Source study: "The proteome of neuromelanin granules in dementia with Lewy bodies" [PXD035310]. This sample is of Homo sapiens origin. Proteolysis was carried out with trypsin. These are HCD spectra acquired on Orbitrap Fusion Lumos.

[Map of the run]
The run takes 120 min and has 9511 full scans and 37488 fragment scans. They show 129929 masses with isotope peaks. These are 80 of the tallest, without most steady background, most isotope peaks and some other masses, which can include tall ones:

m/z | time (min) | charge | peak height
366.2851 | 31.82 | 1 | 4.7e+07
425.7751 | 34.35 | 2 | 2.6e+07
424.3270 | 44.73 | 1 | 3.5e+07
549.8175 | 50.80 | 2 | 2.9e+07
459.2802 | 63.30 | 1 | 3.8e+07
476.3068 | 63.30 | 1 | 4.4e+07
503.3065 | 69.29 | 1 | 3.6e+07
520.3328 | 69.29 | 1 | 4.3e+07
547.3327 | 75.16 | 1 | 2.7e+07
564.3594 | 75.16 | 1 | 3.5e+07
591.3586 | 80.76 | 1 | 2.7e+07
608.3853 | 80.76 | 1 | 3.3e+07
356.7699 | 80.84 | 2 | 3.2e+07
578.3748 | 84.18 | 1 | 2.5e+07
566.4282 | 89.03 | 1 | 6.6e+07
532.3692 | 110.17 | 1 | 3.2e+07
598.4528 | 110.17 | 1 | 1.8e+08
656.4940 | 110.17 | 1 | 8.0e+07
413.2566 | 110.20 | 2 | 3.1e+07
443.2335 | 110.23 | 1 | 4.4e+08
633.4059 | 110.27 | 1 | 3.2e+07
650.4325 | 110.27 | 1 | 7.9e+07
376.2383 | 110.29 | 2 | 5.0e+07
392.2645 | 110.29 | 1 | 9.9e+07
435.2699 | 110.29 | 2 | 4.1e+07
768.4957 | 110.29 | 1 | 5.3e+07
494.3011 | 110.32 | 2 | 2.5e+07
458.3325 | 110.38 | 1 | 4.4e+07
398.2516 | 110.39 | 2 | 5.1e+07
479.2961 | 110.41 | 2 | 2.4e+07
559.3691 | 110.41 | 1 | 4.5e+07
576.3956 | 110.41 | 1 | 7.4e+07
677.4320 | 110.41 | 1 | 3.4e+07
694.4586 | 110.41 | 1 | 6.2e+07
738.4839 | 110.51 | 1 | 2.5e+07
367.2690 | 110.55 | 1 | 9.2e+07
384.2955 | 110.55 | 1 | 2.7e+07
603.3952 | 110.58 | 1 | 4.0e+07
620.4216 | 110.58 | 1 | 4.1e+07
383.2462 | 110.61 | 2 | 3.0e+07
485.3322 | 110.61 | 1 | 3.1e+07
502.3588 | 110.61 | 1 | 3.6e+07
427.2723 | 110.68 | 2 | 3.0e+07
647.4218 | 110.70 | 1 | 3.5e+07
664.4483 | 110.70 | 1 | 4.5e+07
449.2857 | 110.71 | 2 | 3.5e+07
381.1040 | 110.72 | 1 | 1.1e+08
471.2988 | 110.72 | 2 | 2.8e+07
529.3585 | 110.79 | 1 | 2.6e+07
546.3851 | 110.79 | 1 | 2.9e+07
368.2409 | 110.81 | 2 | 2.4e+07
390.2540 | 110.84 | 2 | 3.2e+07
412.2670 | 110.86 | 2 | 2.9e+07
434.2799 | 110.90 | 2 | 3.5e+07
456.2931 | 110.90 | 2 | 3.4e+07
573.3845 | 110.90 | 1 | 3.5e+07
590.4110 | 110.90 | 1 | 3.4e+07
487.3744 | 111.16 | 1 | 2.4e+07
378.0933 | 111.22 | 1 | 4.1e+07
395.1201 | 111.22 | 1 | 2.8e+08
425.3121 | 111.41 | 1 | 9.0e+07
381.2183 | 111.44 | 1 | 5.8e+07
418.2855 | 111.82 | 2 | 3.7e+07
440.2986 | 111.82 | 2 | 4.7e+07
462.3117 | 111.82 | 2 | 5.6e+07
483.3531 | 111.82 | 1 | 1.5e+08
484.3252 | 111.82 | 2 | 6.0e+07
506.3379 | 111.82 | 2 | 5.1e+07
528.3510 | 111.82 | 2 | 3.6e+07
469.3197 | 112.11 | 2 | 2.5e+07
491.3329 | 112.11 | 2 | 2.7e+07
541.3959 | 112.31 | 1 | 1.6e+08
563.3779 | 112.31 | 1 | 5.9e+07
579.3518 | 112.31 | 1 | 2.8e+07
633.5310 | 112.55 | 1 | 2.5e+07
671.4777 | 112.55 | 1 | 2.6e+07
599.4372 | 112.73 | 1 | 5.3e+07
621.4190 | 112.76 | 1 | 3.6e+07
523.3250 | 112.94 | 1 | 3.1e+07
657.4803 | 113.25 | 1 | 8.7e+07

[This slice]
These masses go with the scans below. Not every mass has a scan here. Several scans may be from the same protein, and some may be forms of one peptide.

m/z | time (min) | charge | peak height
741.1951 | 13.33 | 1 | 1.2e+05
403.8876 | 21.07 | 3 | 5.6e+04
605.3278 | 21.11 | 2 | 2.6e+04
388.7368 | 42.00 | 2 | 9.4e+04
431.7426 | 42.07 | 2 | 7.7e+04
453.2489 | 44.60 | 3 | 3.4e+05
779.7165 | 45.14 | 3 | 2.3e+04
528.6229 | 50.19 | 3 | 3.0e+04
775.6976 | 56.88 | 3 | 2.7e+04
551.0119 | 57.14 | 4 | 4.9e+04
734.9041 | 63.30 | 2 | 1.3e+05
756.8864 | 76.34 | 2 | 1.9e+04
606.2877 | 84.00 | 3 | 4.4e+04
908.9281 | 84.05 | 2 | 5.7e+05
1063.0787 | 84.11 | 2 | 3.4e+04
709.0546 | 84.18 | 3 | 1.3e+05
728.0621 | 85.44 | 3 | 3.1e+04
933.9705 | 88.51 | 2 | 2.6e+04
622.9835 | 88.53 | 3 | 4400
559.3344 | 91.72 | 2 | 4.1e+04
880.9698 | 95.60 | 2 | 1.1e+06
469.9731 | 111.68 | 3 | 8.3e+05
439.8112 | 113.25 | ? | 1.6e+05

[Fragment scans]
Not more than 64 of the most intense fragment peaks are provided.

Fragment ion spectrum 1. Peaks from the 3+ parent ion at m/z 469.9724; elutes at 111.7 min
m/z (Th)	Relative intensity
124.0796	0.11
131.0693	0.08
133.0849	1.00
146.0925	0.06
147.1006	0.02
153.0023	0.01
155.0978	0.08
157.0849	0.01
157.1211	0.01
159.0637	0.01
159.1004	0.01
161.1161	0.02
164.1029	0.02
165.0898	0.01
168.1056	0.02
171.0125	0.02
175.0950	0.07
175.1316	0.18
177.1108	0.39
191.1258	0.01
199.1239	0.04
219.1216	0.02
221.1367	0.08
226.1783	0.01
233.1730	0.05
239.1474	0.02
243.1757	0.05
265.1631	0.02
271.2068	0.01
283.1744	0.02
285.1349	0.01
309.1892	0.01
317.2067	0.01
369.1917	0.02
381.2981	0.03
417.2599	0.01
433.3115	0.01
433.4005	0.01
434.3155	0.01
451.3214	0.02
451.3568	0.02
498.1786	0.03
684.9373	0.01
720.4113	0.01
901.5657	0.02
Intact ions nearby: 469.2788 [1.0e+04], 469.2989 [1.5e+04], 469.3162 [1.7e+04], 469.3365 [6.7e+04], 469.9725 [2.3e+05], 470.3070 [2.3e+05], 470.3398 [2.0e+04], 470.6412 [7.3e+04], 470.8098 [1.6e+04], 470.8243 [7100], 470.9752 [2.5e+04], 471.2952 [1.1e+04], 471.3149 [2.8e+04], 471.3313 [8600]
What each peak is: nothing assigned
Call: unknown

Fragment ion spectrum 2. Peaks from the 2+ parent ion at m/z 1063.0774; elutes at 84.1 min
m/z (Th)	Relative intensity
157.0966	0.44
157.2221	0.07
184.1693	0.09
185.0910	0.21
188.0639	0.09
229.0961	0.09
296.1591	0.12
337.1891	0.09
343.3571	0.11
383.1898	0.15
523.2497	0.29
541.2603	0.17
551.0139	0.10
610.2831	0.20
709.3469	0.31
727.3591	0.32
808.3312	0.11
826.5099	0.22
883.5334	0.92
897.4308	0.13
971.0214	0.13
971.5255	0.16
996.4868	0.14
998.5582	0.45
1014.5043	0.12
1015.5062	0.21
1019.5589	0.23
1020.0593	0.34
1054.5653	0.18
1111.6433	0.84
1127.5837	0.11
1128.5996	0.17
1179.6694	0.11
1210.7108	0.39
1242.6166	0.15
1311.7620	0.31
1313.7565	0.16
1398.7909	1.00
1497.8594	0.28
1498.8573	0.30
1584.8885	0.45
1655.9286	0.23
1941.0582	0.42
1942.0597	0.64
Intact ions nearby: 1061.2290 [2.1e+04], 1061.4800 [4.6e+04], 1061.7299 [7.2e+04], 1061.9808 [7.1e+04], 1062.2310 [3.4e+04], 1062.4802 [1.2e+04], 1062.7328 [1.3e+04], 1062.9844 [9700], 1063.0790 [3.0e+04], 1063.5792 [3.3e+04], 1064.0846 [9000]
What each peak is: 157.10 -> a2 | 185.09 -> b2 | 296.16 -> int PPT | 383.19 -> b4 | 523.25 -> b6-18 | 541.26 -> b6 | 610.28 -> b7-18 | 709.35 -> b8-18 | 727.36 -> b8 | 826.51 -> y7 | 883.53 -> y8 | 897.43 -> b10-18 | 996.49 -> b11-18 | 998.56 -> y9 | 1014.50 -> b11 | 1019.56 -> y20^2+ | 1020.06 -> y20^2+ 13C | 1054.57 -> p-17^2+ | 1111.64 -> y10 | 1127.58 -> b12 | 1210.71 -> y11 | 1242.62 -> b13 | 1311.76 -> y12 | 1398.79 -> y13 | 1497.86 -> y14 | 1498.86 -> y14 13C | 1584.89 -> y15 | 1655.93 -> y16 | 1941.06 -> y19 | 1942.06 -> y19 13C
Call: SPPTSASVSTVIDGPTQILVR (0.99)
From: Tenascin-R (TNR, Q92752)

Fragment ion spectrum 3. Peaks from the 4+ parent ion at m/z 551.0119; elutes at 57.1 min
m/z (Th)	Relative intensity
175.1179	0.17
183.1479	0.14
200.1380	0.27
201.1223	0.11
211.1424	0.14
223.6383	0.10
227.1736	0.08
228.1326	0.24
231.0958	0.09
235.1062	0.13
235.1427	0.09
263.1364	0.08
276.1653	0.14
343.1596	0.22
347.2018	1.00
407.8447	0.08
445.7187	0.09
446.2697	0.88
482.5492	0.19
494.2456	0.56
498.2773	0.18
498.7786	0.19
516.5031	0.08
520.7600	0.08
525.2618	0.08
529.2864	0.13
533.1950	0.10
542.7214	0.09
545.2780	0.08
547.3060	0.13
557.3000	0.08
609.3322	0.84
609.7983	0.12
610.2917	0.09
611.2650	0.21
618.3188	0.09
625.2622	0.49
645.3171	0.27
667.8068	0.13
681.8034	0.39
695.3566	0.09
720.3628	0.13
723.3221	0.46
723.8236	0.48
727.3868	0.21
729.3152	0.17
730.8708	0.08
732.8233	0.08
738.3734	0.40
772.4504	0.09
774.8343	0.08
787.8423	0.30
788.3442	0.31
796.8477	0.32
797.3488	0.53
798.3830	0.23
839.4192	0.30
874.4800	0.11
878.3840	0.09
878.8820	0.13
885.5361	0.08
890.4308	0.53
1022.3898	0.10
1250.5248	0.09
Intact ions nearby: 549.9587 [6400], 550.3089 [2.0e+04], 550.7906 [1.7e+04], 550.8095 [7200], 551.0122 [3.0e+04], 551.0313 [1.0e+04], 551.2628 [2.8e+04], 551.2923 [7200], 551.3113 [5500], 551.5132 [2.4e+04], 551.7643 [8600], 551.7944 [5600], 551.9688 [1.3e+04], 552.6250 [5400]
What each peak is: 175.12 -> y1 | 200.14 -> a2 | 223.64 -> y4^2+ | 228.13 -> b2 | 231.10 -> int TE | 235.14 -> int YV-28 | 263.14 -> int YV | 276.17 -> y2 | 343.16 -> b3 | 347.20 -> y3 | 446.27 -> y4 | 542.72 -> b10-18^2+ | 609.33 -> y5 | 625.26 -> b11^2+ | 681.80 -> b12^2+ | 720.36 -> y6-18 | 723.32 -> b13-18^2+ | 723.82 -> b13-18^2+ 13C | 738.37 -> y6 | 787.84 -> b14-18^2+ | 788.34 -> b14-18^2+ 13C | 796.85 -> b14^2+ | 797.35 -> b14^2+ 13C | 839.42 -> y7 | 878.38 -> b15^2+ | 878.88 -> b15^2+ 13C
Call: [Carbamidomethyl]-VADPDHDHTGFLTEYVATR (0.70)
From: Mitogen-activated protein kinase 1 (MAPK1, P28482), if the peptide is right

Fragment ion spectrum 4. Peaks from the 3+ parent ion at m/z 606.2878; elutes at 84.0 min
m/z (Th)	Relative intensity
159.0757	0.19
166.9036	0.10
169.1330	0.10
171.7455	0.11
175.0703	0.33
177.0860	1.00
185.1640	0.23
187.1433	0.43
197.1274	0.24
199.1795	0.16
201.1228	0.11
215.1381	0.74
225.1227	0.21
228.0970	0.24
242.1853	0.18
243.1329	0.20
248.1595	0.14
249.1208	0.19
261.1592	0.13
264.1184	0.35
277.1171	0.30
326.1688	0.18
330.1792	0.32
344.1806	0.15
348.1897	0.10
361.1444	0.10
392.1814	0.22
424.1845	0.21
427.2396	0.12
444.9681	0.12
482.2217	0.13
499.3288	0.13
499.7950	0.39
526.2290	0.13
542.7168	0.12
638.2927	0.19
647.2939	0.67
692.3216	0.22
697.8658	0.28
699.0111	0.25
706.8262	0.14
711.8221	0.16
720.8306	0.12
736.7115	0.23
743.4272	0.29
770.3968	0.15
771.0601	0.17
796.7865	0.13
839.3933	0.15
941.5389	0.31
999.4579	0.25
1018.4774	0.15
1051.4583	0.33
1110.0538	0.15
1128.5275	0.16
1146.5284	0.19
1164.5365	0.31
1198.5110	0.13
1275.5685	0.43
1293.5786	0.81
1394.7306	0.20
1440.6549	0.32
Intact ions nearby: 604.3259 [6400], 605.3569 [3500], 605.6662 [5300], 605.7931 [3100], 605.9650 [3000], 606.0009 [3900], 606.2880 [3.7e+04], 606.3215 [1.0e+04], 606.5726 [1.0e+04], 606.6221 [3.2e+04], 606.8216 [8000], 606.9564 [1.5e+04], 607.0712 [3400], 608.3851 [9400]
What each peak is: 159.08 -> y2-18 | 175.07 -> int SS | 177.09 -> y2 | 201.12 -> int LS | 215.14 -> a2 | 225.12 -> b2-18 | 243.13 -> b2 | 249.12 -> int FE-28 | 261.16 -> int FL | 264.12 -> y3 | 277.12 -> int FE | 326.17 -> b3-18 | 330.18 -> int FLS-18 | 344.18 -> b3 | 348.19 -> int FLS | 424.18 -> int FEF | 638.29 -> b11-18^2+ | 647.29 -> b11^2+ | 711.82 -> b12-18^2+ | 720.83 -> b12^2+ | 999.46 -> b9-18 | 1146.53 -> b10-18 | 1164.54 -> b10 | 1275.57 -> b11-18 | 1293.58 -> b11 | 1440.65 -> b12
Call: ELTEEKESAFEFLSSA (0.90)
From: Malate dehydrogenase, cytoplasmic (MDH1, P40925)

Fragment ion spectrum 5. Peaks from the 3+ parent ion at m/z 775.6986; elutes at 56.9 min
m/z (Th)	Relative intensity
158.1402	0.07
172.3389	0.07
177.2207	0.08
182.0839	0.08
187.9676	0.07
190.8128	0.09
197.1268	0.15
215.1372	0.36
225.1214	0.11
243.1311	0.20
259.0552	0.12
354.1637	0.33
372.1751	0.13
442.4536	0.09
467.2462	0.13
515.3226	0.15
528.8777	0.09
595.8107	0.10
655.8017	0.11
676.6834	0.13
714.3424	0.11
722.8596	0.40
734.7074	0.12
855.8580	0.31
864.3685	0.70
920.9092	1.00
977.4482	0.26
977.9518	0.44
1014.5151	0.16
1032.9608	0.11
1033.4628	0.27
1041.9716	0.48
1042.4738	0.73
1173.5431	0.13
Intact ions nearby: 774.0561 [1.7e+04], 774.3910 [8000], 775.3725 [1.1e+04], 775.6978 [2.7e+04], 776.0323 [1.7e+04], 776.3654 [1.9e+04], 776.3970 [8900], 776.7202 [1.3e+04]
What each peak is: 215.14 -> a2 | 225.12 -> b2-18 | 243.13 -> b2 | 354.16 -> b3-18 | 372.18 -> b3 | 467.25 -> b4-18 | 515.32 -> y4 | 655.80 -> y11^2+ | 855.86 -> y14-17^2+ | 864.37 -> y14^2+ | 920.91 -> y15^2+ | 977.45 -> y16^2+ | 977.95 -> y16^2+ 13C | 1032.96 -> y17-18^2+ | 1033.46 -> y17-17^2+ | 1041.97 -> y17^2+ | 1042.47 -> y17^2+ 13C | 1173.54 -> y10
Call: EIELLC[Carbamidomethyl]QEHGQENDDLVQR (0.90)
From: Microtubule-associated protein RP/EB family member 2 (MAPRE2, Q15555)

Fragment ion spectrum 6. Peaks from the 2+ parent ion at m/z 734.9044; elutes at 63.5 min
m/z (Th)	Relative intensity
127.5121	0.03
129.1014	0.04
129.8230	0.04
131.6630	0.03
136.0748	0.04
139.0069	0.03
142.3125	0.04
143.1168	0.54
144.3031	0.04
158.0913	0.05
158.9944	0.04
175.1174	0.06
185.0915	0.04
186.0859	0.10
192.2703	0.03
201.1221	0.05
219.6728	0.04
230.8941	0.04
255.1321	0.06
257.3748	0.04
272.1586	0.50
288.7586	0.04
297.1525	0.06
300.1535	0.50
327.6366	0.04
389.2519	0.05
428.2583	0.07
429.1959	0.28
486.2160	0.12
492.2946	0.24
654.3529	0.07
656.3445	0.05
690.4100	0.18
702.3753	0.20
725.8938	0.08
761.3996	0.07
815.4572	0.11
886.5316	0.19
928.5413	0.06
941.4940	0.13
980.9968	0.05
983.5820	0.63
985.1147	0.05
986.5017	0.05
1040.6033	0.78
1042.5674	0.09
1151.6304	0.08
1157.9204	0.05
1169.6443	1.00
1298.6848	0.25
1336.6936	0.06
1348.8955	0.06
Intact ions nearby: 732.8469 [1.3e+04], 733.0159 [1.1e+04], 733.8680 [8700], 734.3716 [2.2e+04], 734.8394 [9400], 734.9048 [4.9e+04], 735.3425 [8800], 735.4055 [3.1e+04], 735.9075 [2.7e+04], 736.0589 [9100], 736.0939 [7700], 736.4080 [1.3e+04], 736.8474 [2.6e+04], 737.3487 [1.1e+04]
What each peak is: 143.12 -> a1 | 158.09 -> y1-17 | 175.12 -> y1 | 201.12 -> int VT | 272.16 -> a2 | 300.15 -> b2 | 389.25 -> y3 | 429.20 -> b3 | 486.22 -> b4 | 492.29 -> y9^2+ | 690.41 -> y6 | 725.89 -> p-18^2+ | 886.53 -> y8 | 983.58 -> y9 | 1040.60 -> y10 | 1151.63 -> y11-18 | 1169.64 -> y11 | 1298.68 -> y12
Call: [Carbamidomethyl]-LEEGPPVTTVLTR (0.80)
From: Pyruvate dehydrogenase E1 component subunit alpha, somatic form, mitochondrial (PDHA1, P08559) (or a close relative), if the peptide is right

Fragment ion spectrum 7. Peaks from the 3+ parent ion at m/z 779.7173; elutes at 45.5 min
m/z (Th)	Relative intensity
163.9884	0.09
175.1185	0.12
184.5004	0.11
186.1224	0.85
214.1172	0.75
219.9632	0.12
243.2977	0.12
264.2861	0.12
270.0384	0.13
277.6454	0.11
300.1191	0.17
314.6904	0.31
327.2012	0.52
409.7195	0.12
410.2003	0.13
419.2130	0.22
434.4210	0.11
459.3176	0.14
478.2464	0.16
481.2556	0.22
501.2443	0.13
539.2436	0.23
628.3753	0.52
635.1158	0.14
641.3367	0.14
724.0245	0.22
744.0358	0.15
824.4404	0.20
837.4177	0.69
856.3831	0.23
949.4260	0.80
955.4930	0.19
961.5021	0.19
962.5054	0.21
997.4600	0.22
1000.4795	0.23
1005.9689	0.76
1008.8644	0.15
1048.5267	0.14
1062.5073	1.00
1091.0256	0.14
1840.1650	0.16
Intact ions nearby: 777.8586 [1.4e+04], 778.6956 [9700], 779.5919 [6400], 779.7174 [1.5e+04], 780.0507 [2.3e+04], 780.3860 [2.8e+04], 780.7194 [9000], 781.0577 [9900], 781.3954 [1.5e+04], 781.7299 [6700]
What each peak is: 186.12 -> a2 | 214.12 -> b2 | 327.20 -> b3 | 419.21 -> y7^2+ | 837.42 -> y7 | 856.38 -> y15^2+ | 949.43 -> y16^2+ | 997.46 -> y17-17^2+ | 1000.48 -> y8 | 1005.97 -> y17^2+ | 1062.51 -> y18^2+
Call: NVIIWGNHSSTQYPDVNH[Carbamidomethyl]AK (0.30) / NVIIWGNHSSTQYPD[Carbamidomethyl]VNHAK (0.10)
Same sequence; the site is what is uncertain.
From: Malate dehydrogenase, cytoplasmic (MDH1, P40925), if the peptide is right

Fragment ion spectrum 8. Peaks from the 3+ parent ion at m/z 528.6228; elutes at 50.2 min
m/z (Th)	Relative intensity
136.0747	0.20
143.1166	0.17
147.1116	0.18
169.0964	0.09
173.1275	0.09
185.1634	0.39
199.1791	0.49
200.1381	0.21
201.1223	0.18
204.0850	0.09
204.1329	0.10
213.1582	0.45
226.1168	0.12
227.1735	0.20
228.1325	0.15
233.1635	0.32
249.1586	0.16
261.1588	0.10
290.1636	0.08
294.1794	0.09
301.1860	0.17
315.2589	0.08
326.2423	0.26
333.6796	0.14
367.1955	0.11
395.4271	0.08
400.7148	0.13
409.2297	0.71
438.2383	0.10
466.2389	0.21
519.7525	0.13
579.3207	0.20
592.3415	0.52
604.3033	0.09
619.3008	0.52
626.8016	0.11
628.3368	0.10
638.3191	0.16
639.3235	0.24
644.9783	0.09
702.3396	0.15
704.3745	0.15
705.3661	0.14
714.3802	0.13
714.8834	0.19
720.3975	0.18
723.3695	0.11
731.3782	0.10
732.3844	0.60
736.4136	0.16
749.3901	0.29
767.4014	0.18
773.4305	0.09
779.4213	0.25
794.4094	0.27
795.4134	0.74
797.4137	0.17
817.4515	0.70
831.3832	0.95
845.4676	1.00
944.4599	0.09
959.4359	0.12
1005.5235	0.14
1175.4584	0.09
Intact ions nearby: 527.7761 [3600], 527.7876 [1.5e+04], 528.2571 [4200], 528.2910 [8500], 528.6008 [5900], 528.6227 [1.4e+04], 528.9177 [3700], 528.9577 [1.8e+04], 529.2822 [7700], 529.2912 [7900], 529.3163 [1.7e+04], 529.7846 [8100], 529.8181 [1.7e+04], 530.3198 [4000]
What each peak is: 147.11 -> y1 | 200.14 -> a2 | 228.13 -> b2 | 290.16 -> b5^2+ | 294.18 -> y2 | 301.19 -> a3 | 333.68 -> b6^2+ | 400.71 -> y7-17^2+ | 409.23 -> y7^2+ | 466.24 -> b4 | 579.32 -> b5 | 592.34 -> y5 | 628.34 -> y11^2+ | 714.38 -> y13^2+ | 714.88 -> y13^2+ 13C | 720.40 -> y6 | 749.39 -> b7-18 | 767.40 -> b7 | 817.45 -> y7 | 1005.52 -> y9
Call: [Carbamidomethyl]-VATHLSTPQGLQFK (0.75)
From: Tenascin-R (TNR, Q92752), if the peptide is right

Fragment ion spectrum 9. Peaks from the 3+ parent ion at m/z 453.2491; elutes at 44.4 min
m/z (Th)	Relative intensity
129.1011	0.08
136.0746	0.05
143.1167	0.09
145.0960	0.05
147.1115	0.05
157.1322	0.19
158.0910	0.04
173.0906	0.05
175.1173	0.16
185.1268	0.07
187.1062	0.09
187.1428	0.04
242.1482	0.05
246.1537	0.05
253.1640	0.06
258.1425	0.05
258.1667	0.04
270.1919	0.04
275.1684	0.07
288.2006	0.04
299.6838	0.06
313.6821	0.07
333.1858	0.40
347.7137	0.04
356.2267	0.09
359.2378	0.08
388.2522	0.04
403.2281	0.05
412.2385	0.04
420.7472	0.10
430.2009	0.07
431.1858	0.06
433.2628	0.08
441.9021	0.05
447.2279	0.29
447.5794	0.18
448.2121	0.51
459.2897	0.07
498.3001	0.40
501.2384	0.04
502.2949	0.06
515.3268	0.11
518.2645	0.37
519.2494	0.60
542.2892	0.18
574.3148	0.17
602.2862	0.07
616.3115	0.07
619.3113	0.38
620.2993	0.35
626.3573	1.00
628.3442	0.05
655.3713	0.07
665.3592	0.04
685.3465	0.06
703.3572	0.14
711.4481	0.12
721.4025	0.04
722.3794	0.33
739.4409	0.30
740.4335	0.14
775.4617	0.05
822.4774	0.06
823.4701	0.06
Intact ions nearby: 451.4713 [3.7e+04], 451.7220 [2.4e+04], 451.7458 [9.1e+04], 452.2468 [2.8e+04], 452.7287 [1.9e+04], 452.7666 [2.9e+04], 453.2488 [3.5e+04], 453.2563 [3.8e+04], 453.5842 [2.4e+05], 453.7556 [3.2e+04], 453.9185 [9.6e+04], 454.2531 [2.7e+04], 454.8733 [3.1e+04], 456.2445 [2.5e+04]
What each peak is: 129.10 -> y1-18 | 147.11 -> y1 | 258.14 -> y2-17 | 275.17 -> y2 | 356.23 -> b3 | 388.25 -> y3 | 459.29 -> y4 | 542.29 -> b5 | 574.31 -> y5 | 655.37 -> b6 | 685.35 -> y6-18 | 703.36 -> y6
Call: NKLEGLEDALQK (0.90)
From: Keratin, type II cytoskeletal 6B (KRT6B, P04259) (or a close relative)
Probable co-eluting peptide: LRLDQLTANSAR, 3+, precursor 453.26. Ions: 175.12 -> y1 | 246.15 -> y2 | 270.19 -> b2 | 333.19 -> y3 | 447.23 -> y4 | 498.30 -> b4 | 518.26 -> y5 | 619.31 -> y6 | 626.36 -> b5 | 739.44 -> b6

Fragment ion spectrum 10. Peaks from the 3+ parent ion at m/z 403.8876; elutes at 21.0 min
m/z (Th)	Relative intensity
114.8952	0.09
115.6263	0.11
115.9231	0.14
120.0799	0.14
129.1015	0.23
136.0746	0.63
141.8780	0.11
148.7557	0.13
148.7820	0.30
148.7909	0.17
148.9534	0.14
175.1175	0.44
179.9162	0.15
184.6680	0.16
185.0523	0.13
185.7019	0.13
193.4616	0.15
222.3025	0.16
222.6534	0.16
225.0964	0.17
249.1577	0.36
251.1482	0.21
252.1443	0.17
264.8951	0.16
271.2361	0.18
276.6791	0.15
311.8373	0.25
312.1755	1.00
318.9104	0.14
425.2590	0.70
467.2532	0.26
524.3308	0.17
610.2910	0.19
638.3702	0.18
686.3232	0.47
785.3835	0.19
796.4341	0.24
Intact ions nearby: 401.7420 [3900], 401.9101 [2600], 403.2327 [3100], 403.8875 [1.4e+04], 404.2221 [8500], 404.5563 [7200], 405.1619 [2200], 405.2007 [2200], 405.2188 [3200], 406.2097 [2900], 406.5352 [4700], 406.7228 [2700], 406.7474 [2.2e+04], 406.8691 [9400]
What each peak is: 136.07 -> Y immonium | 175.12 -> y1 | 225.10 -> int HS | 249.16 -> a2 | 251.15 -> int IH | 311.84 -> y8^3+ | 312.18 -> y2 | 425.26 -> y3 | 467.25 -> y8^2+ | 524.33 -> y4 | 638.37 -> y5 | 686.32 -> b6 | 785.38 -> b7 | 796.43 -> y7
Call: YIHSANVLHR (0.99)
From: Mitogen-activated protein kinase 1 (MAPK1, P28482) (or a close relative)

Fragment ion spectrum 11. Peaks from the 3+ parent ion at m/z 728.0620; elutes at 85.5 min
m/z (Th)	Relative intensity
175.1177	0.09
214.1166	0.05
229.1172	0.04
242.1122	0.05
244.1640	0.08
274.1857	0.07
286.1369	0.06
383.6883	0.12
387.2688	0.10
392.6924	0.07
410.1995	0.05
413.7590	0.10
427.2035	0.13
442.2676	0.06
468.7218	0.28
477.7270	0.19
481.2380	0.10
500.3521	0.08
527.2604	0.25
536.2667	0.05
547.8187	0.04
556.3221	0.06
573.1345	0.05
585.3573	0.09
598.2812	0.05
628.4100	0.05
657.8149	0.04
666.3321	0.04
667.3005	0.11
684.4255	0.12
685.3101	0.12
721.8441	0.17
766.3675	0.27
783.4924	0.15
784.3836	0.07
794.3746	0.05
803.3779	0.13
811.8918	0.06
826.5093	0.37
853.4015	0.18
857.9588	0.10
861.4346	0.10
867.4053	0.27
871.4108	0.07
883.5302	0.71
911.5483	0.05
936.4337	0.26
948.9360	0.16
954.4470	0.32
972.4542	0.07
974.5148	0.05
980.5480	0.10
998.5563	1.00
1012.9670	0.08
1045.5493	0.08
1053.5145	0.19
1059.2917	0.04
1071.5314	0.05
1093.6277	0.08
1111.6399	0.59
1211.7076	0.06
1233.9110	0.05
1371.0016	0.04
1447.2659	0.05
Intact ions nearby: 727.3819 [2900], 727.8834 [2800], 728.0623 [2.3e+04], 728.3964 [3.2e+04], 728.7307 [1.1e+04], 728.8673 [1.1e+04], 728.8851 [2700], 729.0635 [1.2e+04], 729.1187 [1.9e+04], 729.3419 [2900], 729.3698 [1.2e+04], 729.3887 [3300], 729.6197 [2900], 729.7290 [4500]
What each peak is: nothing assigned
Call: not identified

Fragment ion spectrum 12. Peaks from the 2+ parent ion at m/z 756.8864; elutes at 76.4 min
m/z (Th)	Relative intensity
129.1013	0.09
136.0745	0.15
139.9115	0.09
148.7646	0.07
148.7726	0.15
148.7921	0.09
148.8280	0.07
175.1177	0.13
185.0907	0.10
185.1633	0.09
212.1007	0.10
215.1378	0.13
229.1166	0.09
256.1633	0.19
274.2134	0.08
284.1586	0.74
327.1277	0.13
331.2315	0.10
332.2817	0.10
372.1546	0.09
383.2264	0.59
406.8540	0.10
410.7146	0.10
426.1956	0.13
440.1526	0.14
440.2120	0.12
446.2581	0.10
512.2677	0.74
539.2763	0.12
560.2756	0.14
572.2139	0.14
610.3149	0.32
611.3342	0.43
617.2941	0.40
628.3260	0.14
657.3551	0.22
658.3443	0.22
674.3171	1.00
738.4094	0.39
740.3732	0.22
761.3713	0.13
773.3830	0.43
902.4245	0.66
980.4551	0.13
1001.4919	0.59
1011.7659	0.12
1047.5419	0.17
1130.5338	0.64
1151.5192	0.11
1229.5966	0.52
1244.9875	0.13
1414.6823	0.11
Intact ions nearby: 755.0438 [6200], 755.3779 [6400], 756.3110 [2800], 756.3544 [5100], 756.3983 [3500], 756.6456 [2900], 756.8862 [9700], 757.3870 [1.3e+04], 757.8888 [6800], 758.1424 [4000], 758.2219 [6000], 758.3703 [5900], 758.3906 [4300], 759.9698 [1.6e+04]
What each peak is: 175.12 -> y1 | 185.09 -> b2 | 229.12 -> int VE | 256.16 -> a3 | 284.16 -> b3 | 383.23 -> b4 | 512.27 -> b5 | 560.28 -> y6 | 611.33 -> b6 | 617.29 -> y7 | 674.32 -> y8 | 740.37 -> b7 | 773.38 -> y9 | 902.42 -> y10 | 1001.49 -> y11 | 1130.53 -> y12 | 1229.60 -> y13
Call: [Acetyl]-AAVVEVEVGGGAAGER (0.99)
From: E3 ubiquitin ligase RNF121 (RNF121, Q9H920)

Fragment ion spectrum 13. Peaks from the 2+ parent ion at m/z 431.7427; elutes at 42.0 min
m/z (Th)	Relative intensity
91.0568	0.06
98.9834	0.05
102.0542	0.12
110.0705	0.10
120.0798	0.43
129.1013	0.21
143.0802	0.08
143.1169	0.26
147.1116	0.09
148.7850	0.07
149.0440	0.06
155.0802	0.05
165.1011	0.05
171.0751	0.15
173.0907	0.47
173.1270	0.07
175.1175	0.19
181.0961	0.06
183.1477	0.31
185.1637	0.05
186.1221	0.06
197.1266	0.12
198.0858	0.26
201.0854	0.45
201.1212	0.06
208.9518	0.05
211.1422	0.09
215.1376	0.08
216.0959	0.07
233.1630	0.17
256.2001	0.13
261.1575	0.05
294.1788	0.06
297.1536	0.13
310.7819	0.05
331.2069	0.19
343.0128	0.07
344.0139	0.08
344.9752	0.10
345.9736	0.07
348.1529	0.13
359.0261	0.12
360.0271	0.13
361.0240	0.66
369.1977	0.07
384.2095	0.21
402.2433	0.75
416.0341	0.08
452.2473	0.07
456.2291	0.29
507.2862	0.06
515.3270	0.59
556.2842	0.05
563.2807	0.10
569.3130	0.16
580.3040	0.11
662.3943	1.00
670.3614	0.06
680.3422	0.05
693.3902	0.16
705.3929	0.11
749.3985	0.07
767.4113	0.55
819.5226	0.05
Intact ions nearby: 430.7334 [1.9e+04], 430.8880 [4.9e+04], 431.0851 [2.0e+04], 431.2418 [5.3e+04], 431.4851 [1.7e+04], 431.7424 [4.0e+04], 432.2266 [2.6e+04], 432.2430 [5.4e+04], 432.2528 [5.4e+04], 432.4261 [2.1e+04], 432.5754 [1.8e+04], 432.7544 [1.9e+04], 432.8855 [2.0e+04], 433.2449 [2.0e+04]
What each peak is: 102.05 -> E immonium | 120.08 -> F immonium | 173.09 -> a2 | 175.12 -> y1 | 201.09 -> b2 | 331.21 -> y3 | 348.15 -> b3 | 402.24 -> y4 | 515.33 -> y5 | 662.39 -> y6
Call: AEFLAGVR (0.98)
From: Acetylcholinesterase (ACHE, P22303)

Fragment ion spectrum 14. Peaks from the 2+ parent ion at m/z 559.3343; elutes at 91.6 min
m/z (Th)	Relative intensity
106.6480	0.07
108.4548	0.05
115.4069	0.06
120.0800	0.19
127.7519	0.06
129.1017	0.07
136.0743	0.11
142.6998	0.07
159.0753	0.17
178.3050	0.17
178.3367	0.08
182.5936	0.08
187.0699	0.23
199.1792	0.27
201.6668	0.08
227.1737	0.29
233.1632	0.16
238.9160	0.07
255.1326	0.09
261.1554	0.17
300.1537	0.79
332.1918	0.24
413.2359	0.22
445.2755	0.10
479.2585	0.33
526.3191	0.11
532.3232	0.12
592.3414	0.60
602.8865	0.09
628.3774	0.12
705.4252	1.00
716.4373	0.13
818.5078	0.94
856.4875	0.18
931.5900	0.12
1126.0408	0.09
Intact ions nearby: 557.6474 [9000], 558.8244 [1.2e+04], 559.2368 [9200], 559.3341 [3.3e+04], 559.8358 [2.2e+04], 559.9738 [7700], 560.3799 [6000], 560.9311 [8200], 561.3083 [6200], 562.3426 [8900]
What each peak is: 120.08 -> F immonium | 129.10 -> y1-18 | 159.08 -> a2 | 187.07 -> b2 | 199.18 -> int II-28 | 227.17 -> int II | 261.16 -> y2 | 300.15 -> b3 | 332.19 -> y3 | 413.24 -> b4 | 445.28 -> int LIFA | 479.26 -> y4 | 526.32 -> b5 | 592.34 -> y5 | 705.43 -> y6 | 818.51 -> y7 | 931.59 -> y8
Call: DAIILIFANK (0.90) / DALLLIFANK (0.05)
The I/L forms fit the peaks equally well.
From: E3 ubiquitin-protein ligase TRIM23 (TRIM23, P36406) (or a close relative)

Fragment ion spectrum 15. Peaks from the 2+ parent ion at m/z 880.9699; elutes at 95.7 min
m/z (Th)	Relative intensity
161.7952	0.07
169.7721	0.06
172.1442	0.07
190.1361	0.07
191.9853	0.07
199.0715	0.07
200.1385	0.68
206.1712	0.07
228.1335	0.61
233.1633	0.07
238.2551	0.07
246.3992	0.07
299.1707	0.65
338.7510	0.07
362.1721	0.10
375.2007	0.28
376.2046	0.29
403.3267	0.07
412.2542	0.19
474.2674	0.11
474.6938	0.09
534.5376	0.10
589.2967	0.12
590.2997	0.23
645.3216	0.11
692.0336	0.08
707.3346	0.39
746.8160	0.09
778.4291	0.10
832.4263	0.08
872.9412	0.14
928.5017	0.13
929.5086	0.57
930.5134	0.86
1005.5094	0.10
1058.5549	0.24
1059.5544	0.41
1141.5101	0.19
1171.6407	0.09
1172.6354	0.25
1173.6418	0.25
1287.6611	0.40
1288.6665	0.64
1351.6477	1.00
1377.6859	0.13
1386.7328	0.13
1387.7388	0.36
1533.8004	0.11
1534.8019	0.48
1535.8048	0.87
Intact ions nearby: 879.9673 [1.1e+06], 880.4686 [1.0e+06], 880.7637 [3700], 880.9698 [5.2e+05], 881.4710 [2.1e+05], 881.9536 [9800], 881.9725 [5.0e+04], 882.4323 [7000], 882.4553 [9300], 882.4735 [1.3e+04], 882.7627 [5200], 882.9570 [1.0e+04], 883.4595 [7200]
What each peak is: nothing assigned
Call: no confident match

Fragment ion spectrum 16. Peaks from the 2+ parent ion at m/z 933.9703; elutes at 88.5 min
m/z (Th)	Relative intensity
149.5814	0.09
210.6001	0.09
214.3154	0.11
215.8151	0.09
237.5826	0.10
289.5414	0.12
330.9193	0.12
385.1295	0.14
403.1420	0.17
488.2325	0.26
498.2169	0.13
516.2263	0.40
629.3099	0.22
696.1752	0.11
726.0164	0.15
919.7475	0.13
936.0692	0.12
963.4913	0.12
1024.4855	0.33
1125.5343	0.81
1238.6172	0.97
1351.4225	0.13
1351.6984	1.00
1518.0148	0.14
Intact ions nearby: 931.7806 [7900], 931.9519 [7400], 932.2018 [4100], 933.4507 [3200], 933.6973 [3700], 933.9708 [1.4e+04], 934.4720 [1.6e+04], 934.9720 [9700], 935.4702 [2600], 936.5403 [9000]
What each peak is: 385.13 -> b4-18 | 403.14 -> b4 | 488.23 -> a5 | 498.22 -> b5-18 | 516.23 -> b5 | 629.31 -> b6 | 1024.49 -> y9 | 1125.53 -> y10 | 1238.62 -> y11 | 1351.70 -> y12
Call: EASDIILTDDNFSSIVK (0.90)
From: Plasma membrane calcium-transporting ATPase 2 (ATP2B2, Q01814)

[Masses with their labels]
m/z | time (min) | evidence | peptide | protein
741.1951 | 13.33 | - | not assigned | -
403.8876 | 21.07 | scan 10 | YIHSANVLHR | MAPK1 (or a close relative)
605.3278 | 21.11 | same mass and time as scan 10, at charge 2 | YIHSANVLHR | MAPK1 (or a close relative)
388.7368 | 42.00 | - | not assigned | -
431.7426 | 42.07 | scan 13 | AEFLAGVR | ACHE
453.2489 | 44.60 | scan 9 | NKLEGLEDALQK | KRT6B (or a close relative)
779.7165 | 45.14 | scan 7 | NVIIWGNHSSTQYPDVNH[Carbamidomethyl]AK (only a guess) | MDH1, if the peptide is right
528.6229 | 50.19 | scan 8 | [Carbamidomethyl]-VATHLSTPQGLQFK (uncertain) | TNR, if the peptide is right
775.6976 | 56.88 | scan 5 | EIELLC[Carbamidomethyl]QEHGQENDDLVQR | MAPRE2
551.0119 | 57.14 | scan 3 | [Carbamidomethyl]-VADPDHDHTGFLTEYVATR (uncertain) | MAPK1, if the peptide is right
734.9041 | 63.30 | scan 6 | [Carbamidomethyl]-LEEGPPVTTVLTR (uncertain) | PDHA1 (or a close relative), if the peptide is right
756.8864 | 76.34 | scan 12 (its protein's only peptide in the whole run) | [Acetyl]-AAVVEVEVGGGAAGER | RNF121 (rests on one peptide)
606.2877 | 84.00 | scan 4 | ELTEEKESAFEFLSSA | MDH1
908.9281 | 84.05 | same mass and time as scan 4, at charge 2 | ELTEEKESAFEFLSSA | MDH1
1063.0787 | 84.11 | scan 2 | SPPTSASVSTVIDGPTQILVR | TNR
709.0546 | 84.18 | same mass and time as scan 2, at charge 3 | SPPTSASVSTVIDGPTQILVR | TNR
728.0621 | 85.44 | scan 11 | not assigned | -
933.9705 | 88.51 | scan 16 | EASDIILTDDNFSSIVK | ATP2B2
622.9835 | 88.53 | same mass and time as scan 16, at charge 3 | EASDIILTDDNFSSIVK | ATP2B2
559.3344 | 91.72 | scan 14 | DAIILIFANK | TRIM23 (or a close relative)
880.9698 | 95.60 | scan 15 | not assigned | -
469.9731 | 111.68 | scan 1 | not assigned | -
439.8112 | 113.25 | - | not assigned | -